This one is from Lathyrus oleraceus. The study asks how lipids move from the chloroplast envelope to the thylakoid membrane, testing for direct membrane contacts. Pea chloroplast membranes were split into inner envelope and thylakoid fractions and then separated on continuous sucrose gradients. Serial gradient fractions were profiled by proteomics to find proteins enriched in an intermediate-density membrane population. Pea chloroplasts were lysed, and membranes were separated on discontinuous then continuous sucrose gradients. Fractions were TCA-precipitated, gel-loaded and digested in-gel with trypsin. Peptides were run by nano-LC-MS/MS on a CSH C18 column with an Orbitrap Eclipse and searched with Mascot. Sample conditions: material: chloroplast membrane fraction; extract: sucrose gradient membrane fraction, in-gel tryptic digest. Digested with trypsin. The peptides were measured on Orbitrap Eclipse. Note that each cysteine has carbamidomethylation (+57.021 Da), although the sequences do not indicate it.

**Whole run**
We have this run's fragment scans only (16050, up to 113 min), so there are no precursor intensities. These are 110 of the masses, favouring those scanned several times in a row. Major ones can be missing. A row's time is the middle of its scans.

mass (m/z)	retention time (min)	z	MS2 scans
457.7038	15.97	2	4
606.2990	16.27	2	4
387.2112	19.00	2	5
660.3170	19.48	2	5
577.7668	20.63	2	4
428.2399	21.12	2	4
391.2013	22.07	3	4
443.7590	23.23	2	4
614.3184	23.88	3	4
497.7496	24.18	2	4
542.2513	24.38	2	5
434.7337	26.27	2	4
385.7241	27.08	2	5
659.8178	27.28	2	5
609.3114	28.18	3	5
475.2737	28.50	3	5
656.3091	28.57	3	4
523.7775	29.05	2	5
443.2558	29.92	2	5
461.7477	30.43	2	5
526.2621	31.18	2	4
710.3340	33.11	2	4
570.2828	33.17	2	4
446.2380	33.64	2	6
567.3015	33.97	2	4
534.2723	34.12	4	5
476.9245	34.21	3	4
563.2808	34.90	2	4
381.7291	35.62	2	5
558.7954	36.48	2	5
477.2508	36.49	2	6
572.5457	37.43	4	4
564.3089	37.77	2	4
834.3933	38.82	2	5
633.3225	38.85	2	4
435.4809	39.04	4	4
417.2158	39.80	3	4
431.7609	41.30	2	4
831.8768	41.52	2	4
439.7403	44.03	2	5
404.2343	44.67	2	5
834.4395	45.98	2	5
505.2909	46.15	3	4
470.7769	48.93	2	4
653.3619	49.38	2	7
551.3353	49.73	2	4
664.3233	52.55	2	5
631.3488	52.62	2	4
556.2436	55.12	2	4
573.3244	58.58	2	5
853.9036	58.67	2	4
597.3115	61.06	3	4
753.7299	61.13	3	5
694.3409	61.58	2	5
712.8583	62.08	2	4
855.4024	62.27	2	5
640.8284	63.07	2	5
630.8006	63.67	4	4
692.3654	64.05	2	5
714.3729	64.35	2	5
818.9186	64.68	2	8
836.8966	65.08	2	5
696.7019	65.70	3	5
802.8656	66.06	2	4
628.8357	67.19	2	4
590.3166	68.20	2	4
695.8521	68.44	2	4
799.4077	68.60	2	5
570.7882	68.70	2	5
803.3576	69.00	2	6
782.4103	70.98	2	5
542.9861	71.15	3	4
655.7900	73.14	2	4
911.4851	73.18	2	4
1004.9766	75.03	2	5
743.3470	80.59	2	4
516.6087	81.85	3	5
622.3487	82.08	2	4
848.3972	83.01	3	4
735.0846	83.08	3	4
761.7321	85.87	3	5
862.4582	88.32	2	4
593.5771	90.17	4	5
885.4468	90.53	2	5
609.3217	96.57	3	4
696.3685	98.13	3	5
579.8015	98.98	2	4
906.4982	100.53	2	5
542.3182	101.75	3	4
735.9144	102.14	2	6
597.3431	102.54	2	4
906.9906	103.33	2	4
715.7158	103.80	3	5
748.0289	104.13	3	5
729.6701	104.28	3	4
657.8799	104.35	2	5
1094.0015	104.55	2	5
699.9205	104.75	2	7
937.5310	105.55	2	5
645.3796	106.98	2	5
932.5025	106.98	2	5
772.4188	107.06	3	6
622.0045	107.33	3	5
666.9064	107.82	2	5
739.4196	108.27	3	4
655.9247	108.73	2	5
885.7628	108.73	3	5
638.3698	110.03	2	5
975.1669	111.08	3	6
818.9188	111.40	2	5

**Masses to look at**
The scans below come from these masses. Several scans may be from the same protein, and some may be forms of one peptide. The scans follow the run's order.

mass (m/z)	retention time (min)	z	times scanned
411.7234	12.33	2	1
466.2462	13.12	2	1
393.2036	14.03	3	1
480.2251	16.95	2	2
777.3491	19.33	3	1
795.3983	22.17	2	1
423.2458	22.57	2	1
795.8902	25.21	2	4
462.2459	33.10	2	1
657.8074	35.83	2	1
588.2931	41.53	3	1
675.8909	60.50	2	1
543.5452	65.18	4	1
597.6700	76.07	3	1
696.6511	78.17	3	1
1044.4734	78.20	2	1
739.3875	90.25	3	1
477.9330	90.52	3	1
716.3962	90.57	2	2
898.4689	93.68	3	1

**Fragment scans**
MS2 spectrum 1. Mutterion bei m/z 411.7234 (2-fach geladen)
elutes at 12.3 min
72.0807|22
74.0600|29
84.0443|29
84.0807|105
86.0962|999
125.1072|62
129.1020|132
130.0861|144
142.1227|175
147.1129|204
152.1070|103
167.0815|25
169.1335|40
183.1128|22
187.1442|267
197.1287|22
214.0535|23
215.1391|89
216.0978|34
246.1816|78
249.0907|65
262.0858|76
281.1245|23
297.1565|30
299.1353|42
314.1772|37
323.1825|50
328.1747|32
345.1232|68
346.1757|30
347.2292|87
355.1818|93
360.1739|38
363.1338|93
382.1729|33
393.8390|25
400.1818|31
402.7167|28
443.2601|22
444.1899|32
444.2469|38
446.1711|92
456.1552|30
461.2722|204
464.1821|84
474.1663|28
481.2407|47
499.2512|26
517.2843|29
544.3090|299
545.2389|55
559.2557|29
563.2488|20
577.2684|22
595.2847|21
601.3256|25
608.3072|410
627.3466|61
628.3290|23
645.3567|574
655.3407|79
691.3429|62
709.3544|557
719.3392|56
Proposed sequence: LTM[Oxidation]NTVK
Match probability: 0.99
Ions assigned:
72.0807|22 immonium V
74.0600|29 immonium T
84.0443|29 none
84.0807|105 immonium K-NH3
86.0962|999 immonium L/I
125.1072|62 none
129.1020|132 y1-H2O
130.0861|144 y1-NH3
142.1227|175 none
147.1129|204 y1
152.1070|103 none
167.0815|25 none
169.1335|40 none
183.1128|22 none
187.1442|267 a2
197.1287|22 b2-H2O
214.0535|23 none
215.1391|89 b2
216.0978|34 int. NT
246.1816|78 y2
249.0907|65 int. TM[Oxidation]
262.0858|76 int. M[Oxidation]N
281.1245|23 none
297.1565|30 none
299.1353|42 none
314.1772|37 none
323.1825|50 y6-CH4SO(2+)
328.1747|32 none
345.1232|68 int. TM[Oxidation]N-H2O
346.1757|30 y6-H2O(2+)
347.2292|87 y3
355.1818|93 y6(2+)
360.1739|38 none
363.1338|93 int. TM[Oxidation]N
382.1729|33 none
393.8390|25 none
400.1818|31 none
402.7167|28 precursor-H2O(2+)
443.2601|22 y4-H2O
444.1899|32 none
444.2469|38 y4-NH3
446.1711|92 none
456.1552|30 none
461.2722|204 y4
464.1821|84 int. TM[Oxidation]NT
474.1663|28 none
481.2407|47 none
499.2512|26 none
517.2843|29 none
544.3090|299 y5-CH4SO
545.2389|55 none
559.2557|29 b5-H2O
563.2488|20 none
577.2684|22 b5
595.2847|21 none
601.3256|25 none
608.3072|410 y5
627.3466|61 none
628.3290|23 none
645.3567|574 y6-CH4SO
655.3407|79 none
691.3429|62 y6-H2O
709.3544|557 y6
719.3392|56 none

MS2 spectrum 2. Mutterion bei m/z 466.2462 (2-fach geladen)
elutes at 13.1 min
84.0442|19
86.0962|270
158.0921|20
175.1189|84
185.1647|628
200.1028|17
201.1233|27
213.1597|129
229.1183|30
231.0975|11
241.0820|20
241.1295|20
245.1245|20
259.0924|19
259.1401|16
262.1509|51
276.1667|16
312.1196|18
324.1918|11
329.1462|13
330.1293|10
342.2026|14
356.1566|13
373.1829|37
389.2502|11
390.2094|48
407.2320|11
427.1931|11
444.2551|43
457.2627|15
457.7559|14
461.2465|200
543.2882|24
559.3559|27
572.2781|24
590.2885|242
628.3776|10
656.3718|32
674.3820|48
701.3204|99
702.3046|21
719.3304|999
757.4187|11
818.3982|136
Proposed sequence: LVEEAQSR
Match probability: 0.99
Ions assigned:
84.0442|19 immonium E-H2O
86.0962|270 immonium L/I
158.0921|20 y1-NH3
175.1189|84 y1
185.1647|628 a2
200.1028|17 int. AQ
201.1233|27 int. VE-CO
213.1597|129 b2
229.1183|30 int. VE
231.0975|11 int. EE-CO
241.0820|20 int. EE-H2O
241.1295|20 none
245.1245|20 y2-NH3
259.0924|19 int. EE
259.1401|16 none
262.1509|51 y2
276.1667|16 none
312.1196|18 int. EEA-H2O
324.1918|11 b3-H2O
329.1462|13 int. EAQ
330.1293|10 int. EEA
342.2026|14 b3
356.1566|13 none
373.1829|37 y3-NH3
389.2502|11 none
390.2094|48 y3
407.2320|11 none
427.1931|11 none
444.2551|43 none
457.2627|15 none
457.7559|14 none
461.2465|200 y4
543.2882|24 none
559.3559|27 none
572.2781|24 y5-H2O
590.2885|242 y5
628.3776|10 none
656.3718|32 none
674.3820|48 none
701.3204|99 y6-H2O
702.3046|21 y6-NH3
719.3304|999 y6
757.4187|11 none
818.3982|136 y7
Probably mixed in: TRDAVITR, charge 2, m/z 466.27; its peaks: y2 276.1667, y3 389.2502, b5 543.2882, y5 559.3559, b6 656.3718, y6 674.3820, b7 757.4187

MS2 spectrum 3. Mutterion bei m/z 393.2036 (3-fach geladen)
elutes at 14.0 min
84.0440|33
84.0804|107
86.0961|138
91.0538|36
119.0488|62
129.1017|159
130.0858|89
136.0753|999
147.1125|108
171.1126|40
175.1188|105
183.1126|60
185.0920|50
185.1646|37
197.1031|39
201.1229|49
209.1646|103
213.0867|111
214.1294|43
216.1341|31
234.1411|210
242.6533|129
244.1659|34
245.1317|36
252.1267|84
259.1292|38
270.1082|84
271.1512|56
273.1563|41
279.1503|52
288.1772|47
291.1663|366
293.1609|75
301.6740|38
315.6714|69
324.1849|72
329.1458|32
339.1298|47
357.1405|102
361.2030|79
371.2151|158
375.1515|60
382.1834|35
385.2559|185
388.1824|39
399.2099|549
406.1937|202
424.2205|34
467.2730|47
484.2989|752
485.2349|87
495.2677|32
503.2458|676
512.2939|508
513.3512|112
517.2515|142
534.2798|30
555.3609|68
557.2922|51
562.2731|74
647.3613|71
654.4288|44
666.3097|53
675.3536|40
Proposed sequence: GRGQIYPDGSK
Match probability: 0.99
Ions assigned:
84.0440|33 immonium Q-NH3
84.0804|107 immonium K-NH3
86.0961|138 immonium L/I
91.0538|36 none
119.0488|62 none
129.1017|159 y1-H2O
130.0858|89 y1-NH3
136.0753|999 immonium Y
147.1125|108 y1
171.1126|40 none
175.1188|105 none
183.1126|60 none
185.0920|50 int. PD-CO
185.1646|37 none
197.1031|39 b2-NH3
201.1229|49 none
209.1646|103 none
213.0867|111 int. PD
214.1294|43 b2
216.1341|31 y2-H2O
234.1411|210 none
242.6533|129 none
244.1659|34 none
245.1317|36 none
252.1267|84 y5(2+)
259.1292|38 none
270.1082|84 int. PDG
271.1512|56 b3
273.1563|41 y3-H2O
279.1503|52 none
288.1772|47 none
291.1663|366 y3
293.1609|75 none
301.6740|38 none
315.6714|69 none
324.1849|72 none
329.1458|32 none
339.1298|47 none
357.1405|102 int. PDGS
361.2030|79 none
371.2151|158 a4
375.1515|60 none
382.1834|35 b4-NH3
385.2559|185 none
388.1824|39 y4-H2O
399.2099|549 b4
406.1937|202 y4
424.2205|34 none
467.2730|47 none
484.2989|752 a5
485.2349|87 y5-H2O
495.2677|32 b5-NH3
503.2458|676 y5
512.2939|508 b5
513.3512|112 none
517.2515|142 none
534.2798|30 none
555.3609|68 none
557.2922|51 none
562.2731|74 none
647.3613|71 a6
654.4288|44 none
666.3097|53 y6
675.3536|40 b6

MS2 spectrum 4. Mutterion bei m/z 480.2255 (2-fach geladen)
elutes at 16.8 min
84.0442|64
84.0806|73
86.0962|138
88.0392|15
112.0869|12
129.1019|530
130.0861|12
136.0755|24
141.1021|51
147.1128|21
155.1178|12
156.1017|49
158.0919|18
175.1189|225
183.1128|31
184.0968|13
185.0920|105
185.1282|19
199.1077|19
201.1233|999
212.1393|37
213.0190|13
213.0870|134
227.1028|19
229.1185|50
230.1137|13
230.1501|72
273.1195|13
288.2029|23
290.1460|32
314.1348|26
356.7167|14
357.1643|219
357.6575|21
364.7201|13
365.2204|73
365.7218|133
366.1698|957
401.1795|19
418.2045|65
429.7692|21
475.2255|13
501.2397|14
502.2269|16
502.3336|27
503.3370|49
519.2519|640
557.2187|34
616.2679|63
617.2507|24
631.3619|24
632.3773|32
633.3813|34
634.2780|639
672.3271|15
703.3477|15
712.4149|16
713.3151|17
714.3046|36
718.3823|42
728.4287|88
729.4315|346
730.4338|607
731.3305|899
Proposed sequence: DIPDTQDR
Match probability: 0.99
Ions assigned:
84.0442|64 immonium Q-NH3
84.0806|73 none
86.0962|138 immonium L/I
88.0392|15 a1
112.0869|12 immonium R-NH3
129.1019|530 none
130.0861|12 none
136.0755|24 none
141.1021|51 none
147.1128|21 none
155.1178|12 none
156.1017|49 none
158.0919|18 y1-NH3
175.1189|225 y1
183.1128|31 none
184.0968|13 none
185.0920|105 int. PD-CO
185.1282|19 none
199.1077|19 none
201.1233|999 a2
212.1393|37 none
213.0190|13 none
213.0870|134 int. PD
227.1028|19 none
229.1185|50 b2
230.1137|13 int. TQ
230.1501|72 none
273.1195|13 y2-NH3
288.2029|23 none
290.1460|32 y2
314.1348|26 int. PDT
356.7167|14 none
357.1643|219 y6-H2O(2+)
357.6575|21 y6-NH3(2+)
364.7201|13 none
365.2204|73 none
365.7218|133 none
366.1698|957 y6(2+)
401.1795|19 y3-NH3
418.2045|65 y3
429.7692|21 none
475.2255|13 none
501.2397|14 y4-H2O
502.2269|16 y4-NH3
502.3336|27 none
503.3370|49 none
519.2519|640 y4
557.2187|34 int. PDTQD
616.2679|63 y5-H2O
617.2507|24 y5-NH3
631.3619|24 none
632.3773|32 none
633.3813|34 none
634.2780|639 y5
672.3271|15 none
703.3477|15 none
712.4149|16 none
713.3151|17 y6-H2O
714.3046|36 y6-NH3
718.3823|42 none
728.4287|88 none
729.4315|346 none
730.4338|607 none
731.3305|899 y6

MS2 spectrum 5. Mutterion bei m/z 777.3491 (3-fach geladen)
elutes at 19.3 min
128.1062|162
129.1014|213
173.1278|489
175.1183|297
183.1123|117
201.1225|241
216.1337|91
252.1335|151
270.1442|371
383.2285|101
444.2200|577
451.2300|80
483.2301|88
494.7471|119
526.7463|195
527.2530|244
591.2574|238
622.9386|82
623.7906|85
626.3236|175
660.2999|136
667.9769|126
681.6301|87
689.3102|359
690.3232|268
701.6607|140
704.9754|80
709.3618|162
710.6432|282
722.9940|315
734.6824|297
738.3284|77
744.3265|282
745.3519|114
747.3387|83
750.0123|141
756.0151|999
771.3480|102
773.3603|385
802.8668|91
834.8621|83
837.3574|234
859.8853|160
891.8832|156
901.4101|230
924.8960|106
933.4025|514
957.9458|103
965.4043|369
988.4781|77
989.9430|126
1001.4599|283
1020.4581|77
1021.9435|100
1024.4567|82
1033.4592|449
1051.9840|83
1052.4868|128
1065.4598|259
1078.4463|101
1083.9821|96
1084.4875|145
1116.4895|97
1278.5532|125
Proposed sequence: unidentified

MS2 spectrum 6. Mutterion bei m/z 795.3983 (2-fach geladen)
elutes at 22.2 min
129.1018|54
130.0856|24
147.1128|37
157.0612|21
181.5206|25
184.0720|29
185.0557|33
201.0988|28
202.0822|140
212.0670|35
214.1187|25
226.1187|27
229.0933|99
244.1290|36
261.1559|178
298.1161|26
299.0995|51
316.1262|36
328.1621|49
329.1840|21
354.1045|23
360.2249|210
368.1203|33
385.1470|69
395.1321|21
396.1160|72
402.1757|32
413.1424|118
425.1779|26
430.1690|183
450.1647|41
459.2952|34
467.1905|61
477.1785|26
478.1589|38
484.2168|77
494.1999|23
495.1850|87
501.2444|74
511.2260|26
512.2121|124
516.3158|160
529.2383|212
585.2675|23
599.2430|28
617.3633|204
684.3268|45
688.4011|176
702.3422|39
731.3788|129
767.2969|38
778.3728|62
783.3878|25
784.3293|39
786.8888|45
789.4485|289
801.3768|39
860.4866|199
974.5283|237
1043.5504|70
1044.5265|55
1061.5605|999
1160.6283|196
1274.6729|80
Proposed sequence: SNNNVSNATATGVVNK
Match probability: 0.99
Ions assigned:
129.1018|54 y1-H2O
130.0856|24 y1-NH3
147.1128|37 y1
157.0612|21 none
181.5206|25 none
184.0720|29 b2-H2O
185.0557|33 b2-NH3
201.0988|28 int. NN-CO
202.0822|140 b2
212.0670|35 none
214.1187|25 int. NV
226.1187|27 none
229.0933|99 int. NN
244.1290|36 y2-NH3
261.1559|178 y2
298.1161|26 b3-H2O
299.0995|51 b3-NH3
316.1262|36 b3
328.1621|49 int. NNV
329.1840|21 int. ATGV
354.1045|23 none
360.2249|210 y3
368.1203|33 none
385.1470|69 none
395.1321|21 none
396.1160|72 none
402.1757|32 a4
413.1424|118 b4-NH3
425.1779|26 none
430.1690|183 b4
450.1647|41 none
459.2952|34 y4
467.1905|61 none
477.1785|26 none
478.1589|38 none
484.2168|77 none
494.1999|23 none
495.1850|87 none
501.2444|74 a5
511.2260|26 b5-H2O
512.2121|124 b5-NH3
516.3158|160 y5
529.2383|212 b5
585.2675|23 none
599.2430|28 b6-NH3
617.3633|204 y6
684.3268|45 none
688.4011|176 y7
702.3422|39 none
731.3788|129 none
767.2969|38 none
778.3728|62 none
783.3878|25 none
784.3293|39 b8-NH3
786.8888|45 precursor-NH3(2+)
789.4485|289 y8
801.3768|39 none
860.4866|199 y9
974.5283|237 y10
1043.5504|70 y11-H2O
1044.5265|55 y11-NH3
1061.5605|999 y11
1160.6283|196 y12
1274.6729|80 y13

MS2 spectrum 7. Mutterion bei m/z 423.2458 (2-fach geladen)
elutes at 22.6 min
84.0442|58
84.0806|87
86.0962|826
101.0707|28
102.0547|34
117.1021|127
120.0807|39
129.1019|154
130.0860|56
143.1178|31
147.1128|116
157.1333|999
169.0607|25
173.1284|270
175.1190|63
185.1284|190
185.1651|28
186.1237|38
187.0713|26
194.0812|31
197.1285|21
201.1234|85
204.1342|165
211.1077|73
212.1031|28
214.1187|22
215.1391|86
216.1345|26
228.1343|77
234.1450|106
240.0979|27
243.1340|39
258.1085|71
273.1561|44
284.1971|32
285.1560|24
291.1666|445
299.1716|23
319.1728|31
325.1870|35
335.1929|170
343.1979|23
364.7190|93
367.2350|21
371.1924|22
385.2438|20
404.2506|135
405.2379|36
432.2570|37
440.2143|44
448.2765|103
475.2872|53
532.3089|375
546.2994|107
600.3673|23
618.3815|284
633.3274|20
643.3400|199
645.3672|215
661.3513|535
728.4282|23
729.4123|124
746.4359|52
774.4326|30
Proposed sequence: TVVNISGR
Match probability: 0.95
Ions assigned:
84.0442|58 none
84.0806|87 none
86.0962|826 immonium L/I
101.0707|28 none
102.0547|34 none
117.1021|127 none
120.0807|39 none
129.1019|154 none
130.0860|56 none
143.1178|31 none
147.1128|116 none
157.1333|999 none
169.0607|25 none
173.1284|270 a2
175.1190|63 y1
185.1284|190 none
185.1651|28 none
186.1237|38 none
187.0713|26 none
194.0812|31 none
197.1285|21 none
201.1234|85 b2
204.1342|165 none
211.1077|73 none
212.1031|28 none
214.1187|22 none
215.1391|86 none
216.1345|26 none
228.1343|77 none
234.1450|106 none
240.0979|27 none
243.1340|39 none
258.1085|71 none
273.1561|44 none
284.1971|32 none
285.1560|24 none
291.1666|445 none
299.1716|23 none
319.1728|31 y3
325.1870|35 none
335.1929|170 none
343.1979|23 none
364.7190|93 none
367.2350|21 none
371.1924|22 none
385.2438|20 none
404.2506|135 none
405.2379|36 none
432.2570|37 y4
440.2143|44 none
448.2765|103 none
475.2872|53 none
532.3089|375 none
546.2994|107 y5
600.3673|23 none
618.3815|284 none
633.3274|20 none
643.3400|199 none
645.3672|215 y6
661.3513|535 none
728.4282|23 none
729.4123|124 none
746.4359|52 none
774.4326|30 none
Probably mixed in: ALEGALSGK, charge 2, m/z 423.24; its peaks: y1 147.1128, b2 185.1284, y2 204.1342, y3 291.1666, b4 371.1924, y4 404.2506, y5 475.2872, y6 532.3089, y7 661.3513, y8 774.4326

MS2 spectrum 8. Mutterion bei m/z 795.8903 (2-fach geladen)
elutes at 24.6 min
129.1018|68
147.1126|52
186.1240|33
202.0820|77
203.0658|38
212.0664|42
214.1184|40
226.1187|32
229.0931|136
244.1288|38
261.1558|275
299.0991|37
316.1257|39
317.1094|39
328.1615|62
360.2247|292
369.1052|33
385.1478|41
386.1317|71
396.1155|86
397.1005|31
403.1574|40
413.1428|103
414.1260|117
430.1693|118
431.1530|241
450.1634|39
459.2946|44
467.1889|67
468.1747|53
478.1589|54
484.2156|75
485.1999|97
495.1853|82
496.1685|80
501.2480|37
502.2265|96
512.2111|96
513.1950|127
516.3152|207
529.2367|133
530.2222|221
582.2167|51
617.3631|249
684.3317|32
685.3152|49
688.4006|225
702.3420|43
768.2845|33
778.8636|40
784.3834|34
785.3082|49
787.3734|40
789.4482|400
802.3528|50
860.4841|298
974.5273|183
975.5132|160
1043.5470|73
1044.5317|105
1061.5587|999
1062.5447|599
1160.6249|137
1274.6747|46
Compared with scan 6, the neutral mass is about 0.98 Da heavier. Shared peaks include scan 6's y6, y7, y8, y9, y10, y11, y12 and y13. Shifted by that mass: scan 6's b2 to 203.0658, b3 to 317.1094, b4 to 431.1530, b5 to 530.2222.
Proposed sequence: SN[Deamidated]NNVSNATATGVVNK
Match probability: 0.55
Not ruled out: SNN[Deamidated]NVSNATATGVVNK - 0.45
The peaks do not settle the modification site.
Ions assigned for the first candidate:
129.1018|68 y1-H2O
147.1126|52 y1
186.1240|33 int. NV-CO
202.0820|77 int. SN
203.0658|38 b2
212.0664|42 none
214.1184|40 int. NV
226.1187|32 none
229.0931|136 int. NN
244.1288|38 y2-NH3
261.1558|275 y2
299.0991|37 b3-H2O
316.1257|39 none
317.1094|39 b3
328.1615|62 int. NNV
360.2247|292 y3
369.1052|33 none
385.1478|41 none
386.1317|71 none
396.1155|86 none
397.1005|31 none
403.1574|40 a4
413.1428|103 b4-H2O
414.1260|117 b4-NH3
430.1693|118 none
431.1530|241 b4
450.1634|39 none
459.2946|44 y4
467.1889|67 none
468.1747|53 none
478.1589|54 none
484.2156|75 none
485.1999|97 none
495.1853|82 none
496.1685|80 none
501.2480|37 none
502.2265|96 a5
512.2111|96 b5-H2O
513.1950|127 b5-NH3
516.3152|207 y5
529.2367|133 none
530.2222|221 b5
582.2167|51 none
617.3631|249 y6
684.3317|32 none
685.3152|49 none
688.4006|225 y7
702.3420|43 none
768.2845|33 none
778.8636|40 none
784.3834|34 none
785.3082|49 b8-NH3
787.3734|40 precursor-NH3(2+)
789.4482|400 y8
802.3528|50 none
860.4841|298 y9
974.5273|183 y10
975.5132|160 none
1043.5470|73 y11-H2O
1044.5317|105 y11-NH3
1061.5587|999 y11
1062.5447|599 none
1160.6249|137 y12
1274.6747|46 y13

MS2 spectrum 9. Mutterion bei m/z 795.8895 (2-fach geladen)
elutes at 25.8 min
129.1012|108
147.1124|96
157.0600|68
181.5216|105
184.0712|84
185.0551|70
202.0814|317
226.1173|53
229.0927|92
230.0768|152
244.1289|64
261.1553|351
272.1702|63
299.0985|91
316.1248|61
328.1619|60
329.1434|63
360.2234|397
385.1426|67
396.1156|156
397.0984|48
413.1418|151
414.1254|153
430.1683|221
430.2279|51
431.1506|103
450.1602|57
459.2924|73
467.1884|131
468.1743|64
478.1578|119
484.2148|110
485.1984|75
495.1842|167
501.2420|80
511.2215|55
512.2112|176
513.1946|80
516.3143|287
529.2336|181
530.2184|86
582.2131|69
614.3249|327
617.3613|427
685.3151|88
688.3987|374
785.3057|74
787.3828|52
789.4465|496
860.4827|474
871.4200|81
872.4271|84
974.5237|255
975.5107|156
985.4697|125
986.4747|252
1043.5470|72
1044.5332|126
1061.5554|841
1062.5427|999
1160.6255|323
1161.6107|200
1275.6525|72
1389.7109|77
Against scan 6, this peptide measures about 0.98 Da heavier. The peaks in common include that scan's y5, y6, y7, y8, y9, y10, y11 and y12. Shifted by that mass: that scan's b4 to 431.1506, b5 to 530.2184, y13 to 1275.6525.
Proposed sequence: SNNN[Deamidated]VSNATATGVVNK
Match probability: 0.95
Ions assigned:
129.1012|108 y1-H2O
147.1124|96 y1
157.0600|68 none
181.5216|105 none
184.0712|84 b2-H2O
185.0551|70 b2-NH3
202.0814|317 b2
226.1173|53 none
229.0927|92 int. NN
230.0768|152 int. NN[Deamidated]
244.1289|64 y2-NH3
261.1553|351 y2
272.1702|63 none
299.0985|91 b3-NH3
316.1248|61 b3
328.1619|60 none
329.1434|63 int. NN[Deamidated]V
360.2234|397 y3
385.1426|67 none
396.1156|156 none
397.0984|48 none
413.1418|151 b4-H2O
414.1254|153 b4-NH3
430.1683|221 none
430.2279|51 none
431.1506|103 b4
450.1602|57 none
459.2924|73 y4
467.1884|131 none
468.1743|64 none
478.1578|119 none
484.2148|110 none
485.1984|75 none
495.1842|167 none
501.2420|80 none
511.2215|55 none
512.2112|176 b5-H2O
513.1946|80 b5-NH3
516.3143|287 y5
529.2336|181 none
530.2184|86 b5
582.2131|69 none
614.3249|327 none
617.3613|427 y6
685.3151|88 none
688.3987|374 y7
785.3057|74 b8-NH3
787.3828|52 precursor-NH3(2+)
789.4465|496 y8
860.4827|474 y9
871.4200|81 none
872.4271|84 none
974.5237|255 y10
975.5107|156 none
985.4697|125 none
986.4747|252 none
1043.5470|72 y11-H2O
1044.5332|126 y11-NH3
1061.5554|841 y11
1062.5427|999 none
1160.6255|323 y12
1161.6107|200 none
1275.6525|72 y13
1389.7109|77 none

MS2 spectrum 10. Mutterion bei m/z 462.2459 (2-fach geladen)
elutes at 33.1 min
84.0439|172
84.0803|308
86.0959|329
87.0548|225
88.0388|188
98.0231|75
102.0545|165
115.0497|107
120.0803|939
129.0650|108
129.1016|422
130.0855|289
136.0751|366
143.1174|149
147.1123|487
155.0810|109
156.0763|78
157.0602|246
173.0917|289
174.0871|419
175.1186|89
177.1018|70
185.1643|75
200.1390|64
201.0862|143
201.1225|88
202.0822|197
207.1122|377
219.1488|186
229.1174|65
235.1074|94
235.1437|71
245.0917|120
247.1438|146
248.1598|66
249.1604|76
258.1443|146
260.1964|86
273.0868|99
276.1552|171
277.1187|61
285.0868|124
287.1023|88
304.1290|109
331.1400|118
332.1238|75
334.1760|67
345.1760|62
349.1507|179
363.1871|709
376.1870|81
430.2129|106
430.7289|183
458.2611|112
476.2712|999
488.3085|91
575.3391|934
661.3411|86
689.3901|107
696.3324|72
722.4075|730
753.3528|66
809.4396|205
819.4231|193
Proposed sequence: NSFVLSEK
Match probability: 0.99
Ions assigned:
84.0439|172 immonium E-H2O
84.0803|308 immonium K-NH3
86.0959|329 immonium L/I
87.0548|225 a1
88.0388|188 none
98.0231|75 none
102.0545|165 immonium E
115.0497|107 none
120.0803|939 immonium F
129.0650|108 none
129.1016|422 y1-H2O
130.0855|289 y1-NH3
136.0751|366 none
143.1174|149 none
147.1123|487 y1
155.0810|109 none
156.0763|78 none
157.0602|246 none
173.0917|289 none
174.0871|419 a2
175.1186|89 none
177.1018|70 none
185.1643|75 none
200.1390|64 none
201.0862|143 none
201.1225|88 int. LS
202.0822|197 b2
207.1122|377 int. SF-CO
219.1488|186 int. FV-CO
229.1174|65 none
235.1074|94 int. SF
235.1437|71 none
245.0917|120 none
247.1438|146 int. FV
248.1598|66 none
249.1604|76 none
258.1443|146 y2-H2O
260.1964|86 none
273.0868|99 none
276.1552|171 y2
277.1187|61 none
285.0868|124 none
287.1023|88 none
304.1290|109 none
331.1400|118 b3-H2O
332.1238|75 b3-NH3
334.1760|67 int. SFV
345.1760|62 y3-H2O
349.1507|179 b3
363.1871|709 y3
376.1870|81 none
430.2129|106 b4-H2O
430.7289|183 none
458.2611|112 y4-H2O
476.2712|999 y4
488.3085|91 none
575.3391|934 y5
661.3411|86 none
689.3901|107 none
696.3324|72 none
722.4075|730 y6
753.3528|66 none
809.4396|205 y7
819.4231|193 none

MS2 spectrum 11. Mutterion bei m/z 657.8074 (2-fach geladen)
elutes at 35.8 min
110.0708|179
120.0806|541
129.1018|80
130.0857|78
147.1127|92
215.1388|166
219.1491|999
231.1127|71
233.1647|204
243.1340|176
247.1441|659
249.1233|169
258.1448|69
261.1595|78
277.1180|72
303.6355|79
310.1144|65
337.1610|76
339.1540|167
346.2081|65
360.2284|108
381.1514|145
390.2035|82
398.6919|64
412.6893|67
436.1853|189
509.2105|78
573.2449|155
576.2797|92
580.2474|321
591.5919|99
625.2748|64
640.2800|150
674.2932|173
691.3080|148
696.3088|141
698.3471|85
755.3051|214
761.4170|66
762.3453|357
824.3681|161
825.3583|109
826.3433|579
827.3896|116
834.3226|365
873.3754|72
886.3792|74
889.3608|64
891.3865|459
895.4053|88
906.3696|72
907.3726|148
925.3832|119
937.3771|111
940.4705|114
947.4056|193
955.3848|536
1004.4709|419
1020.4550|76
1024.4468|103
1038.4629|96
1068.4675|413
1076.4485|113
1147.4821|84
Proposed sequence: VFLEADM[Oxidation]M[Oxidation]AQK
Match probability: 0.99
Ions assigned:
110.0708|179 none
120.0806|541 immonium F
129.1018|80 y1-H2O
130.0857|78 y1-NH3
147.1127|92 y1
215.1388|166 none
219.1491|999 a2
231.1127|71 none
233.1647|204 none
243.1340|176 none
247.1441|659 b2
249.1233|169 none
258.1448|69 y2-NH3
261.1595|78 none
277.1180|72 none
303.6355|79 none
310.1144|65 none
337.1610|76 none
339.1540|167 none
346.2081|65 y3
360.2284|108 b3
381.1514|145 none
390.2035|82 int. FLE
398.6919|64 none
412.6893|67 none
436.1853|189 none
509.2105|78 none
573.2449|155 none
576.2797|92 y5-CH4SO
580.2474|321 none
591.5919|99 none
625.2748|64 none
640.2800|150 y5
674.2932|173 none
691.3080|148 y6-CH4SO
696.3088|141 none
698.3471|85 none
755.3051|214 y6
761.4170|66 none
762.3453|357 y7-CH4SO
824.3681|161 none
825.3583|109 none
826.3433|579 y7
827.3896|116 none
834.3226|365 none
873.3754|72 none
886.3792|74 none
889.3608|64 none
891.3865|459 y8-CH4SO
895.4053|88 none
906.3696|72 none
907.3726|148 none
925.3832|119 none
937.3771|111 y8-H2O
940.4705|114 none
947.4056|193 none
955.3848|536 y8
1004.4709|419 y9-CH4SO
1020.4550|76 none
1024.4468|103 none
1038.4629|96 none
1068.4675|413 y9
1076.4485|113 none
1147.4821|84 none
Probably mixed in: AQHGDAPFAELCTHCEK, charge 3, m/z 657.62; its peaks: b3 337.1610, y3 436.1853, b5 509.2105, y4 573.2449, b6 580.2474, y5 674.2932, b8 824.3681, y6 834.3226, b9 895.4053, y7 947.4056, b10 1024.4468, y8 1076.4485, y9 1147.4821

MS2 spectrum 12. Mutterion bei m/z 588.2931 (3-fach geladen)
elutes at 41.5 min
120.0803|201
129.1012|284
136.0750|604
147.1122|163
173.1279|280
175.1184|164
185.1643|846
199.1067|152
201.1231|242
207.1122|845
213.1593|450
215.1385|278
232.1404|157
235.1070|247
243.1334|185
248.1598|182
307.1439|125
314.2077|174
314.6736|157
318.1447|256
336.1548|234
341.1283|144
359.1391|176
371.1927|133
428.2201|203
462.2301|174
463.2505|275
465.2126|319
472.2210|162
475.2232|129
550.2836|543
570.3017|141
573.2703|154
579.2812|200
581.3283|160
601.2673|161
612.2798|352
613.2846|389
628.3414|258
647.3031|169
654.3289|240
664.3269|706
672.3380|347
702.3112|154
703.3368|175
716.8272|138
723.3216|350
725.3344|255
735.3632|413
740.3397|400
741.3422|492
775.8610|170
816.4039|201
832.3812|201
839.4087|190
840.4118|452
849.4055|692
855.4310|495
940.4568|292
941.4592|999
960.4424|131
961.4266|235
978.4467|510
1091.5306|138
Proposed sequence: IVTPTCIENANSSQTK
Match probability: 0.99
Ions assigned:
120.0803|201 none
129.1012|284 y1-H2O
136.0750|604 none
147.1122|163 y1
173.1279|280 none
175.1184|164 none
185.1643|846 a2
199.1067|152 none
201.1231|242 none
207.1122|845 none
213.1593|450 b2
215.1385|278 none
232.1404|157 none
235.1070|247 none
243.1334|185 none
248.1598|182 y2
307.1439|125 none
314.2077|174 b3
314.6736|157 none
318.1447|256 none
336.1548|234 none
341.1283|144 int. PTC-H2O
359.1391|176 int. PTC
371.1927|133 none
428.2201|203 none
462.2301|174 none
463.2505|275 y4
465.2126|319 none
472.2210|162 int. PTCI
475.2232|129 none
550.2836|543 y5
570.3017|141 none
573.2703|154 none
579.2812|200 none
581.3283|160 none
601.2673|161 int. PTCIE
612.2798|352 none
613.2846|389 none
628.3414|258 none
647.3031|169 y6-NH3
654.3289|240 b6-H2O
664.3269|706 y6
672.3380|347 b6
702.3112|154 none
703.3368|175 none
716.8272|138 y13-NH3(2+)
723.3216|350 none
725.3344|255 y13(2+)
735.3632|413 y7
740.3397|400 none
741.3422|492 none
775.8610|170 y14(2+)
816.4039|201 none
832.3812|201 y8-NH3
839.4087|190 none
840.4118|452 none
849.4055|692 y8
855.4310|495 none
940.4568|292 none
941.4592|999 none
960.4424|131 y9-H2O
961.4266|235 y9-NH3
978.4467|510 y9
1091.5306|138 y10
Probably mixed in: AYTVQFGTCK, charge 2, m/z 587.78; its peaks: b2 235.1070, y2 307.1439, b3 336.1548, y4 465.2126, y5 612.2798, y6 740.3397, y7 839.4087, y8 940.4568

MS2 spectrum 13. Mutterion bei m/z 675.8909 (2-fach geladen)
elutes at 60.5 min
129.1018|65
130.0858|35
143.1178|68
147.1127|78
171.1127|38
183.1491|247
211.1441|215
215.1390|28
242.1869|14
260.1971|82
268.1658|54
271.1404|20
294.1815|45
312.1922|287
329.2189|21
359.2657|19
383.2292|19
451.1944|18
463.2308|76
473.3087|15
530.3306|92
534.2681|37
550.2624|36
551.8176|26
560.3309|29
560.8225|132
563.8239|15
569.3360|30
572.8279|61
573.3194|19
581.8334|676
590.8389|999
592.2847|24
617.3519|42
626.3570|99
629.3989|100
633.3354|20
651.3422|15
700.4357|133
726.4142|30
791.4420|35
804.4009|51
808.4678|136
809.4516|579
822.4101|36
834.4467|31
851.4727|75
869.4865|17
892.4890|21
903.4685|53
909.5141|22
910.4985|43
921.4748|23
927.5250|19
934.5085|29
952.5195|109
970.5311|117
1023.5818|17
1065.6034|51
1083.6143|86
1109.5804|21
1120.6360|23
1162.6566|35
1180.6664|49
Proposed sequence: no reliable match

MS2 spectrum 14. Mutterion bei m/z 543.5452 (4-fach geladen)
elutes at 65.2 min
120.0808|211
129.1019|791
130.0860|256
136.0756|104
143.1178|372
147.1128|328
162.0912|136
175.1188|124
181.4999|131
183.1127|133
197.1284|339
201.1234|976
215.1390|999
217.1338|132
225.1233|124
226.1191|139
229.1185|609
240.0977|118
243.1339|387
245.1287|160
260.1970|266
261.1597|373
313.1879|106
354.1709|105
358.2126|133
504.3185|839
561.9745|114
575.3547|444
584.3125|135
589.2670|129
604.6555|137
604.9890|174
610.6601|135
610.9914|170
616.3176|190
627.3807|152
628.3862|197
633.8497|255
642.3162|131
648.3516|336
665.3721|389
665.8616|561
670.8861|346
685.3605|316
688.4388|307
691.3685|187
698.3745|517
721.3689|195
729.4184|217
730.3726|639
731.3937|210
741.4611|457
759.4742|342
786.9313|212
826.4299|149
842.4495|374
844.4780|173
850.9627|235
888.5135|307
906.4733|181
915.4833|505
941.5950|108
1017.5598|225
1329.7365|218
Proposed sequence: VEIEQDKPSKEEALAPFLK
Match probability: 0.99
Ions assigned:
120.0808|211 immonium F
129.1019|791 y1-H2O
130.0860|256 y1-NH3
136.0756|104 none
143.1178|372 none
147.1128|328 y1
162.0912|136 none
175.1188|124 none
181.4999|131 none
183.1127|133 none
197.1284|339 none
201.1234|976 a2
215.1390|999 int. EI-CO
217.1338|132 int. PF-CO
225.1233|124 int. EI-H2O
226.1191|139 none
229.1185|609 b2
240.0977|118 none
243.1339|387 int. EI
245.1287|160 int. PF
260.1970|266 y2
261.1597|373 int. FL
313.1879|106 int. KPS
354.1709|105 none
358.2126|133 int. PFL
504.3185|839 y4
561.9745|114 none
575.3547|444 y5
584.3125|135 none
589.2670|129 none
604.6555|137 none
604.9890|174 none
610.6601|135 y16(3+)
610.9914|170 y16(3+) isotope
616.3176|190 none
627.3807|152 none
628.3862|197 none
633.8497|255 none
642.3162|131 none
648.3516|336 y17(3+)
665.3721|389 y12(2+)
665.8616|561 none
670.8861|346 none
685.3605|316 none
688.4388|307 y6
691.3685|187 y18(3+)
698.3745|517 none
721.3689|195 none
729.4184|217 y13(2+)
730.3726|639 none
731.3937|210 none
741.4611|457 none
759.4742|342 y7
786.9313|212 y14(2+)
826.4299|149 none
842.4495|374 y15-NH3(2+)
844.4780|173 none
850.9627|235 y15(2+)
888.5135|307 y8
906.4733|181 y16-H2O(2+)
915.4833|505 y16(2+)
941.5950|108 none
1017.5598|225 y9
1329.7365|218 y12

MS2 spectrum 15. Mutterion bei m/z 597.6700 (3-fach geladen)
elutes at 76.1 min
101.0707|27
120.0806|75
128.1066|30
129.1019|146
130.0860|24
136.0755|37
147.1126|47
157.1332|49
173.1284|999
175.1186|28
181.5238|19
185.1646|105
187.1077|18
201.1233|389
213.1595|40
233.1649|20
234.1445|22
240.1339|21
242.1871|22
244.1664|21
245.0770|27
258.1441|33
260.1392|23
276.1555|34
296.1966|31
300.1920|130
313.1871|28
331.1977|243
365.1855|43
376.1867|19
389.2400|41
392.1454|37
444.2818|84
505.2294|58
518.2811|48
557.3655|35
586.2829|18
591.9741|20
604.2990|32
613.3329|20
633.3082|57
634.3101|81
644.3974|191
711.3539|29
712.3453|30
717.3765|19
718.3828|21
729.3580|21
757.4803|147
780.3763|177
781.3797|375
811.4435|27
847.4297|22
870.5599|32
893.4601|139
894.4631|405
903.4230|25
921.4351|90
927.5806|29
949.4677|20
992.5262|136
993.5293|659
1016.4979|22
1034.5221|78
Proposed sequence: IKATSDM[Oxidation]TGLLSILPSK
Match probability: 0.99
Ions assigned:
101.0707|27 none
120.0806|75 none
128.1066|30 none
129.1019|146 y1-H2O
130.0860|24 y1-NH3
136.0755|37 none
147.1126|47 y1
157.1332|49 none
173.1284|999 none
175.1186|28 none
181.5238|19 none
185.1646|105 none
187.1077|18 none
201.1233|389 none
213.1595|40 none
233.1649|20 none
234.1445|22 y2
240.1339|21 none
242.1871|22 b2
244.1664|21 none
245.0770|27 none
258.1441|33 none
260.1392|23 none
276.1555|34 none
296.1966|31 b3-NH3
300.1920|130 none
313.1871|28 y3-H2O
331.1977|243 y3
365.1855|43 none
376.1867|19 none
389.2400|41 none
392.1454|37 none
444.2818|84 y4
505.2294|58 none
518.2811|48 none
557.3655|35 y5
586.2829|18 none
591.9741|20 none
604.2990|32 none
613.3329|20 none
633.3082|57 none
634.3101|81 none
644.3974|191 y6
711.3539|29 none
712.3453|30 none
717.3765|19 none
718.3828|21 none
729.3580|21 none
757.4803|147 y7
780.3763|177 none
781.3797|375 none
811.4435|27 none
847.4297|22 none
870.5599|32 y8
893.4601|139 none
894.4631|405 none
903.4230|25 b9-H2O
921.4351|90 b9
927.5806|29 y9
949.4677|20 none
992.5262|136 none
993.5293|659 none
1016.4979|22 none
1034.5221|78 b10

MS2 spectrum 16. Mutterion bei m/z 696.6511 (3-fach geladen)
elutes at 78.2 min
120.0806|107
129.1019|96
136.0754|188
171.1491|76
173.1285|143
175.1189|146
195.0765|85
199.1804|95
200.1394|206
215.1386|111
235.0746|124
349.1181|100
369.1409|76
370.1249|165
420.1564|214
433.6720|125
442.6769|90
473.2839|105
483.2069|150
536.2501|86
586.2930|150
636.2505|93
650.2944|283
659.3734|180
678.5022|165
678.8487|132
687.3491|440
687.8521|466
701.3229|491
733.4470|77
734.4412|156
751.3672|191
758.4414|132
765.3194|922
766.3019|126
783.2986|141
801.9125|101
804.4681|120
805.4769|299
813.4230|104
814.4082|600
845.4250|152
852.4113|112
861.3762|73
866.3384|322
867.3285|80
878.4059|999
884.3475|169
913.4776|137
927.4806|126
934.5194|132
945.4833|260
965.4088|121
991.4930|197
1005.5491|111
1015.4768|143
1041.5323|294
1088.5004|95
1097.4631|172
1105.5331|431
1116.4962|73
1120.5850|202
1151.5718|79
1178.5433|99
Proposed sequence: SM[Oxidation]NASFETVNILDNDM[Oxidation]VR
Match probability: 0.99
Ions assigned:
120.0806|107 immonium F
129.1019|96 none
136.0754|188 none
171.1491|76 none
173.1285|143 none
175.1189|146 y1
195.0765|85 none
199.1804|95 none
200.1394|206 none
215.1386|111 none
235.0746|124 b2
349.1181|100 b3
369.1409|76 none
370.1249|165 none
420.1564|214 b4
433.6720|125 none
442.6769|90 none
473.2839|105 none
483.2069|150 none
536.2501|86 y4
586.2930|150 y5-CH4SO
636.2505|93 b6-H2O
650.2944|283 y5
659.3734|180 none
678.5022|165 none
678.8487|132 none
687.3491|440 none
687.8521|466 none
701.3229|491 y6-CH4SO
733.4470|77 none
734.4412|156 none
751.3672|191 none
758.4414|132 none
765.3194|922 y6
766.3019|126 none
783.2986|141 b7
801.9125|101 none
804.4681|120 none
805.4769|299 none
813.4230|104 none
814.4082|600 y7-CH4SO
845.4250|152 none
852.4113|112 none
861.3762|73 y7-NH3
866.3384|322 b8-H2O
867.3285|80 b8-NH3
878.4059|999 y7
884.3475|169 b8
913.4776|137 none
927.4806|126 none
934.5194|132 none
945.4833|260 none
965.4088|121 b9-H2O
991.4930|197 y8
1005.5491|111 none
1015.4768|143 none
1041.5323|294 y9-CH4SO
1088.5004|95 y9-NH3
1097.4631|172 b10
1105.5331|431 y9
1116.4962|73 none
1120.5850|202 none
1151.5718|79 none
1178.5433|99 none

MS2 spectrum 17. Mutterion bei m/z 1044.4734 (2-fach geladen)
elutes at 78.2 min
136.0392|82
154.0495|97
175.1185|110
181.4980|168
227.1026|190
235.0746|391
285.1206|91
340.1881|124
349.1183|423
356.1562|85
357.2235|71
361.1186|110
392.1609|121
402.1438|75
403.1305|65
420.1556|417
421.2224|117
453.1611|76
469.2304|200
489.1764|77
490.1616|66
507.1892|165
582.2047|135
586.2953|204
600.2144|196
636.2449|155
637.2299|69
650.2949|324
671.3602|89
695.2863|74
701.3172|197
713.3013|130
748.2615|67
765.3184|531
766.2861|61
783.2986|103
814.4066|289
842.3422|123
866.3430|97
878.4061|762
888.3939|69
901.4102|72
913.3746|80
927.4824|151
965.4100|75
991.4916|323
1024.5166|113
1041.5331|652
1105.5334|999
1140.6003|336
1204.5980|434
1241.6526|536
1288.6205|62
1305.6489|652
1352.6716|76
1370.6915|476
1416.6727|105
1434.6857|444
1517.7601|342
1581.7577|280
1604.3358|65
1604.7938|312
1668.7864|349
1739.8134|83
Same neutral mass as scan 16, at another charge and at about the same time. The peaks in common include scan 16's b4, b7, y1, y5, y6, y7, y8 and y9.
Proposed sequence: SM[Oxidation]NASFETVNILDNDM[Oxidation]VR
Match probability: 0.99
Ions assigned:
136.0392|82 none
154.0495|97 none
175.1185|110 y1
181.4980|168 none
227.1026|190 none
235.0746|391 b2
285.1206|91 b3-CH4SO
340.1881|124 none
349.1183|423 b3
356.1562|85 b4-CH4SO
357.2235|71 y3-CH4SO
361.1186|110 none
392.1609|121 a4
402.1438|75 b4-H2O
403.1305|65 b4-NH3
420.1556|417 b4
421.2224|117 y3
453.1611|76 none
469.2304|200 none
489.1764|77 b5-H2O
490.1616|66 b5-NH3
507.1892|165 b5
582.2047|135 none
586.2953|204 y5-CH4SO
600.2144|196 none
636.2449|155 b6-H2O
637.2299|69 b6-NH3
650.2949|324 y5
671.3602|89 none
695.2863|74 none
701.3172|197 y6-CH4SO
713.3013|130 none
748.2615|67 none
765.3184|531 y6
766.2861|61 none
783.2986|103 b7
814.4066|289 y7-CH4SO
842.3422|123 none
866.3430|97 b8-H2O
878.4061|762 y7
888.3939|69 none
901.4102|72 none
913.3746|80 none
927.4824|151 none
965.4100|75 b9-H2O
991.4916|323 y8
1024.5166|113 none
1041.5331|652 y9-CH4SO
1105.5334|999 y9
1140.6003|336 y10-CH4SO
1204.5980|434 y10
1241.6526|536 y11-CH4SO
1288.6205|62 y11-NH3
1305.6489|652 y11
1352.6716|76 none
1370.6915|476 y12-CH4SO
1416.6727|105 y12-H2O
1434.6857|444 y12
1517.7601|342 y13-CH4SO
1581.7577|280 y13
1604.3358|65 none
1604.7938|312 y14-CH4SO
1668.7864|349 y14
1739.8134|83 y15

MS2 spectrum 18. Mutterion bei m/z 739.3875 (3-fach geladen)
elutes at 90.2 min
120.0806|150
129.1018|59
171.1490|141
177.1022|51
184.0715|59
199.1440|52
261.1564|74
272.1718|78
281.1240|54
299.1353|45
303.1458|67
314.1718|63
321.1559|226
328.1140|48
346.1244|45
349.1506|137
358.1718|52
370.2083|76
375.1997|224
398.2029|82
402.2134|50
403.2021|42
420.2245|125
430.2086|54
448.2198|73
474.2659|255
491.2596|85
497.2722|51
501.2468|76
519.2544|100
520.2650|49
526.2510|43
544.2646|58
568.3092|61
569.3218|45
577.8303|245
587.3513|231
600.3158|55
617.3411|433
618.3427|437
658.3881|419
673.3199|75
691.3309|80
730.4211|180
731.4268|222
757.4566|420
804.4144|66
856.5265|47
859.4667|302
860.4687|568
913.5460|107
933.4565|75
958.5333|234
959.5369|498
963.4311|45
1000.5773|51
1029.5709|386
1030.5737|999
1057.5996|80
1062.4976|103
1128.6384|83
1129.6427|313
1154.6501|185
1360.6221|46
Proposed sequence: VVDETFLEEPGSGVVAIVNNK
Match probability: 0.99
Ions assigned:
120.0806|150 immonium F
129.1018|59 y1-H2O
171.1490|141 a2
177.1022|51 none
184.0715|59 none
199.1440|52 b2
261.1564|74 y2
272.1718|78 none
281.1240|54 none
299.1353|45 int. PGSG
303.1458|67 none
314.1718|63 b3
321.1559|226 none
328.1140|48 int. DET-H2O
346.1244|45 int. DET
349.1506|137 none
358.1718|52 y3-NH3
370.2083|76 none
375.1997|224 y3
398.2029|82 int. PGSGV
402.2134|50 none
403.2021|42 none
420.2245|125 none
430.2086|54 none
448.2198|73 none
474.2659|255 y4
491.2596|85 none
497.2722|51 int. PGSGVV
501.2468|76 none
519.2544|100 none
520.2650|49 none
526.2510|43 b5-H2O
544.2646|58 b5
568.3092|61 none
569.3218|45 y12-NH3(2+)
577.8303|245 y12(2+)
587.3513|231 y5
600.3158|55 none
617.3411|433 none
618.3427|437 none
658.3881|419 y6
673.3199|75 b6-H2O
691.3309|80 b6
730.4211|180 none
731.4268|222 none
757.4566|420 y7
804.4144|66 b7
856.5265|47 y8
859.4667|302 none
860.4687|568 none
913.5460|107 y9
933.4565|75 b8
958.5333|234 none
959.5369|498 none
963.4311|45 none
1000.5773|51 y10
1029.5709|386 none
1030.5737|999 none
1057.5996|80 y11
1062.4976|103 b9
1128.6384|83 none
1129.6427|313 none
1154.6501|185 y12
1360.6221|46 b13
Probably mixed in: GSGFVAVEIPFTPR, charge 2, m/z 738.90; its peaks: y2 272.1718, b4 349.1506, b5 448.2198, b6 519.2544, y5 617.3411, y6 730.4211, y7 859.4667, y8 958.5333, y9 1029.5709, y10 1128.6384

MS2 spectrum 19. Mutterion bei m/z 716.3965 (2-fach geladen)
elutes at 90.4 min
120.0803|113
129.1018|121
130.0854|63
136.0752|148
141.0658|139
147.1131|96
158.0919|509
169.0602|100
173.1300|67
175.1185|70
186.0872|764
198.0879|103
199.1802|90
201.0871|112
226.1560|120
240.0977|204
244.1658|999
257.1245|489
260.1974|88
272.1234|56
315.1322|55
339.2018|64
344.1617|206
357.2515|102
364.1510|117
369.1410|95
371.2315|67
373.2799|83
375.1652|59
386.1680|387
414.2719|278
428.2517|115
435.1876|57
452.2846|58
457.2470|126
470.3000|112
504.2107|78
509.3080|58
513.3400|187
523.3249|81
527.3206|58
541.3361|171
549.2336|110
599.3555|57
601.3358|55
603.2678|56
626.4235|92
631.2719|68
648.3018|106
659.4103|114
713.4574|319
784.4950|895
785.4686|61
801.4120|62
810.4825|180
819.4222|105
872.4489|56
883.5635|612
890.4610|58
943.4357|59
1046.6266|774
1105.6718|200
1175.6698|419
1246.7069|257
Proposed sequence: NAAEYVASLVGIPK
Match probability: 0.99
Ions assigned:
120.0803|113 none
129.1018|121 y1-H2O
130.0854|63 y1-NH3
136.0752|148 immonium Y
141.0658|139 none
147.1131|96 y1
158.0919|509 a2
169.0602|100 b2-NH3
173.1300|67 none
175.1185|70 none
186.0872|764 b2
198.0879|103 none
199.1802|90 none
201.0871|112 int. AE
226.1560|120 y2-H2O
240.0977|204 b3-NH3
244.1658|999 y2
257.1245|489 b3
260.1974|88 none
272.1234|56 int. AAE
315.1322|55 none
339.2018|64 none
344.1617|206 none
357.2515|102 y3
364.1510|117 int. AEY
369.1410|95 b4-NH3
371.2315|67 int. VASL
373.2799|83 none
375.1652|59 none
386.1680|387 b4
414.2719|278 y4
428.2517|115 none
435.1876|57 int. AAEY
452.2846|58 none
457.2470|126 none
470.3000|112 none
504.2107|78 none
509.3080|58 none
513.3400|187 y5
523.3249|81 none
527.3206|58 none
541.3361|171 none
549.2336|110 b5
599.3555|57 none
601.3358|55 none
603.2678|56 none
626.4235|92 y6
631.2719|68 b6-NH3
648.3018|106 b6
659.4103|114 none
713.4574|319 y7
784.4950|895 y8
785.4686|61 none
801.4120|62 none
810.4825|180 none
819.4222|105 none
872.4489|56 none
883.5635|612 y9
890.4610|58 none
943.4357|59 none
1046.6266|774 y10
1105.6718|200 none
1175.6698|419 y11
1246.7069|257 y12

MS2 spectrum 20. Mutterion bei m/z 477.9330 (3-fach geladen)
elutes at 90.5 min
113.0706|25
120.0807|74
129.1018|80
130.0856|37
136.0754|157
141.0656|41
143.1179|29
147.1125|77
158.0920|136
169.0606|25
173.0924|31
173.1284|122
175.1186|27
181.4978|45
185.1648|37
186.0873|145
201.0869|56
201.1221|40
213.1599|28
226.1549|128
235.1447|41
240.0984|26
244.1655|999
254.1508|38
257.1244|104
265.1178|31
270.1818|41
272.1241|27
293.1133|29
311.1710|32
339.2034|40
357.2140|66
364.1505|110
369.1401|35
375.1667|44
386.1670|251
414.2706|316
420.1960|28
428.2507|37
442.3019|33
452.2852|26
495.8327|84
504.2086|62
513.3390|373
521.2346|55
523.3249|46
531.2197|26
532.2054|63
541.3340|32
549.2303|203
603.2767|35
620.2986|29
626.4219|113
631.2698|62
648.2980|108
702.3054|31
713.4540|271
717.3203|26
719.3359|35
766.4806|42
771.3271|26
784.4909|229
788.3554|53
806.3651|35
The same neutral mass as scan 19, at another charge and at about the same time. Shared peaks include scan 19's b6, y1, y2, y4, y5, y6, y7 and y8.
Proposed sequence: NAAEYVASLVGIPK
Match probability: 0.99
Ions assigned:
113.0706|25 none
120.0807|74 none
129.1018|80 y1-H2O
130.0856|37 y1-NH3
136.0754|157 immonium Y
141.0656|41 none
143.1179|29 none
147.1125|77 y1
158.0920|136 a2
169.0606|25 b2-NH3
173.0924|31 int. AE-CO
173.1284|122 int. SL-CO
175.1186|27 none
181.4978|45 none
185.1648|37 int. LV-CO
186.0873|145 b2
201.0869|56 int. AE
201.1221|40 int. SL
213.1599|28 int. LV
226.1549|128 y2-H2O
235.1447|41 none
240.0984|26 b3-NH3
244.1655|999 y2
254.1508|38 none
257.1244|104 b3
265.1178|31 int. EY-CO
270.1818|41 int. LVG
272.1241|27 int. AAE
293.1133|29 int. EY
311.1710|32 none
339.2034|40 none
357.2140|66 int. SLVG
364.1505|110 int. AEY
369.1401|35 b4-NH3
375.1667|44 none
386.1670|251 b4
414.2706|316 y4
420.1960|28 none
428.2507|37 none
442.3019|33 none
452.2852|26 none
495.8327|84 none
504.2086|62 none
513.3390|373 y5
521.2346|55 a5
523.3249|46 none
531.2197|26 b5-H2O
532.2054|63 b5-NH3
541.3340|32 none
549.2303|203 b5
603.2767|35 none
620.2986|29 a6
626.4219|113 y6
631.2698|62 b6-NH3
648.2980|108 b6
702.3054|31 b7-NH3
713.4540|271 y7
717.3203|26 none
719.3359|35 b7
766.4806|42 y8-H2O
771.3271|26 none
784.4909|229 y8
788.3554|53 b8-H2O
806.3651|35 b8

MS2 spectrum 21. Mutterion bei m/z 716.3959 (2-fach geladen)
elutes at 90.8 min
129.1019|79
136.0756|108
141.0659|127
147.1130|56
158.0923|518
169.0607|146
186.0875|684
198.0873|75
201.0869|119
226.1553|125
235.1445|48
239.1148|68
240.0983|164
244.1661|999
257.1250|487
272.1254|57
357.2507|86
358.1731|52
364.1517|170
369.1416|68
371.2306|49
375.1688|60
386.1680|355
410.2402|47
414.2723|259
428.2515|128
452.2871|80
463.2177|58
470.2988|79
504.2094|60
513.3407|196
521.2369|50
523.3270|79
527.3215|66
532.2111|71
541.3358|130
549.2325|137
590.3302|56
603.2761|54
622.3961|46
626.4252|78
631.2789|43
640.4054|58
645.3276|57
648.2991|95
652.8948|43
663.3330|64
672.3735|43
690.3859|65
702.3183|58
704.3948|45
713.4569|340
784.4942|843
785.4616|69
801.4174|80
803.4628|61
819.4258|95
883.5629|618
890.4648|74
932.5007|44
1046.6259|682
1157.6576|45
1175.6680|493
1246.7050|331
The same neutral mass as scan 20, at another charge and at about the same time. Recurring here: that scan's b6, y1, y2, y4, y5, y6, y7 and y8.
Proposed sequence: NAAEYVASLVGIPK
Match probability: 0.99
Ions assigned:
129.1019|79 y1-H2O
136.0756|108 immonium Y
141.0659|127 none
147.1130|56 y1
158.0923|518 a2
169.0607|146 b2-NH3
186.0875|684 b2
198.0873|75 none
201.0869|119 int. AE
226.1553|125 y2-H2O
235.1445|48 none
239.1148|68 b3-H2O
240.0983|164 b3-NH3
244.1661|999 y2
257.1250|487 b3
272.1254|57 int. AAE
357.2507|86 y3
358.1731|52 a4
364.1517|170 int. AEY
369.1416|68 b4-NH3
371.2306|49 int. VASL
375.1688|60 none
386.1680|355 b4
410.2402|47 none
414.2723|259 y4
428.2515|128 none
452.2871|80 none
463.2177|58 int. AEYV
470.2988|79 none
504.2094|60 none
513.3407|196 y5
521.2369|50 a5
523.3270|79 none
527.3215|66 none
532.2111|71 none
541.3358|130 none
549.2325|137 b5
590.3302|56 none
603.2761|54 none
622.3961|46 none
626.4252|78 y6
631.2789|43 b6-NH3
640.4054|58 none
645.3276|57 none
648.2991|95 b6
652.8948|43 none
663.3330|64 none
672.3735|43 none
690.3859|65 none
702.3183|58 none
704.3948|45 none
713.4569|340 y7
784.4942|843 y8
785.4616|69 none
801.4174|80 none
803.4628|61 none
819.4258|95 none
883.5629|618 y9
890.4648|74 none
932.5007|44 none
1046.6259|682 y10
1157.6576|45 y11-H2O
1175.6680|493 y11
1246.7050|331 y12

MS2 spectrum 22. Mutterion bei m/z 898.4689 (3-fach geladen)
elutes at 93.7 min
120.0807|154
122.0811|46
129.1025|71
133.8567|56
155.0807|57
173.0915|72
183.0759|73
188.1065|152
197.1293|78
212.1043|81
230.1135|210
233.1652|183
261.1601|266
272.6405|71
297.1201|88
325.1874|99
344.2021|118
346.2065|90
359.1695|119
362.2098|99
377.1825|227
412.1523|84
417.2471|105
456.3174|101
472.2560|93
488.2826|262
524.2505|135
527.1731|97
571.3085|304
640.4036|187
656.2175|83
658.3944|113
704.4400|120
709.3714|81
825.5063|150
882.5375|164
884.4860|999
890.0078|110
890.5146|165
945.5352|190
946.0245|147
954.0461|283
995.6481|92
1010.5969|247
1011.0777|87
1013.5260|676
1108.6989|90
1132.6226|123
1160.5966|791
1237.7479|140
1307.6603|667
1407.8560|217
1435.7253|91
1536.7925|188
Proposed sequence: EANDDEIQELEGIELLNKPSPVLK
Match probability: 0.90
Ions assigned:
120.0807|154 none
122.0811|46 none
129.1025|71 y1-H2O
133.8567|56 none
155.0807|57 none
173.0915|72 a2
183.0759|73 b2-H2O
188.1065|152 none
197.1293|78 none
212.1043|81 none
230.1135|210 none
233.1652|183 none
261.1601|266 none
272.6405|71 none
297.1201|88 b3-H2O
325.1874|99 none
344.2021|118 none
346.2065|90 none
359.1695|119 none
362.2098|99 none
377.1825|227 none
412.1523|84 b4-H2O
417.2471|105 none
456.3174|101 y4
472.2560|93 none
488.2826|262 none
524.2505|135 none
527.1731|97 b5-H2O
571.3085|304 none
640.4036|187 y6
656.2175|83 b6-H2O
658.3944|113 none
704.4400|120 y13(2+)
709.3714|81 none
825.5063|150 y15(2+)
882.5375|164 y8
884.4860|999 none
890.0078|110 y16(2+)
890.5146|165 y16(2+) isotope
945.5352|190 y17-NH3(2+)
946.0245|147 none
954.0461|283 y17(2+)
995.6481|92 none
1010.5969|247 y18(2+)
1011.0777|87 none
1013.5260|676 none
1108.6989|90 y10
1132.6226|123 y20(2+)
1160.5966|791 none
1237.7479|140 y11
1307.6603|667 none
1407.8560|217 y13
1435.7253|91 none
1536.7925|188 none

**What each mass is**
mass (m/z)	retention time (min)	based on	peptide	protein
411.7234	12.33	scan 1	LTM[Oxidation]NTVK	Polyamine N-acetyltransferase 1 (A0A9D4VMG0)
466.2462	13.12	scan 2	LVEEAQSR	Polyamine N-acetyltransferase 1 (A0A9D4VMG0)
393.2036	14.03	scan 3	GRGQIYPDGSK	petA
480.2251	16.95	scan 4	DIPDTQDR	Transmembrane protein (A0A9D5B4J9)
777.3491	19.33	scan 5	not assigned	-
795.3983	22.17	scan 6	SNNNVSNATATGVVNK	a variant or close relative of petA
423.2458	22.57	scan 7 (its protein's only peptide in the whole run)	TVVNISGR	Uncharacterized protein (A0A9D4WBR3) (rests on one peptide)
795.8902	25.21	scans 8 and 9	SNNN[Deamidated]VSNATATGVVNK	a variant or close relative of petA
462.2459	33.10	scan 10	NSFVLSEK	S1 motif domain-containing protein (A0A9D4WEK3)
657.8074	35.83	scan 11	VFLEADM[Oxidation]M[Oxidation]AQK	S1 motif domain-containing protein (A0A9D4WEK3)
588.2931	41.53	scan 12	IVTPTCIENANSSQTK	Polyamine N-acetyltransferase 1 (A0A9D4VMG0)
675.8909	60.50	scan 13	not assigned	-
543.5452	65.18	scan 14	VEIEQDKPSKEEALAPFLK	S1 motif domain-containing protein (A0A9D4WEK3)
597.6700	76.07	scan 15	IKATSDM[Oxidation]TGLLSILPSK	Polyamine N-acetyltransferase 1 (A0A9D4VMG0)
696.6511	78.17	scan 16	SM[Oxidation]NASFETVNILDNDM[Oxidation]VR	Monothiol glutaredoxin-S14 (A0A9D4XWX3)
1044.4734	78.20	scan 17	SM[Oxidation]NASFETVNILDNDM[Oxidation]VR	Monothiol glutaredoxin-S14 (A0A9D4XWX3)
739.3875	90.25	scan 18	VVDETFLEEPGSGVVAIVNNK	Polyamine N-acetyltransferase 1 (A0A9D4VMG0)
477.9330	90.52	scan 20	NAAEYVASLVGIPK	Polyamine N-acetyltransferase 1 (A0A9D4VMG0)
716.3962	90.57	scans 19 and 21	NAAEYVASLVGIPK	Polyamine N-acetyltransferase 1 (A0A9D4VMG0)
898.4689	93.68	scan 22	EANDDEIQELEGIELLNKPSPVLK	S1 motif domain-containing protein (A0A9D4WEK3)

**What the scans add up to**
- Scans 1, 2, 12, 15, 18, 19, 20 and 21: 6 peptides of Polyamine N-acetyltransferase 1 (KIW84_072501, A0A9D4VMG0). These scans cover residues 355-371, 471-478, 600-615, 657-677, 753-766 and 846-852 of its 941 residues.
- Scans 3, 6, 8 and 9: 2 peptides of Cytochrome f (petA, P00155) or of its close relatives.
- Scans 10, 11, 14 and 22: 4 peptides of S1 motif domain-containing protein (KIW84_065128, A0A9D4WEK3). These scans cover residues 88-130, 375-382 and 478-488 of its 529 residues.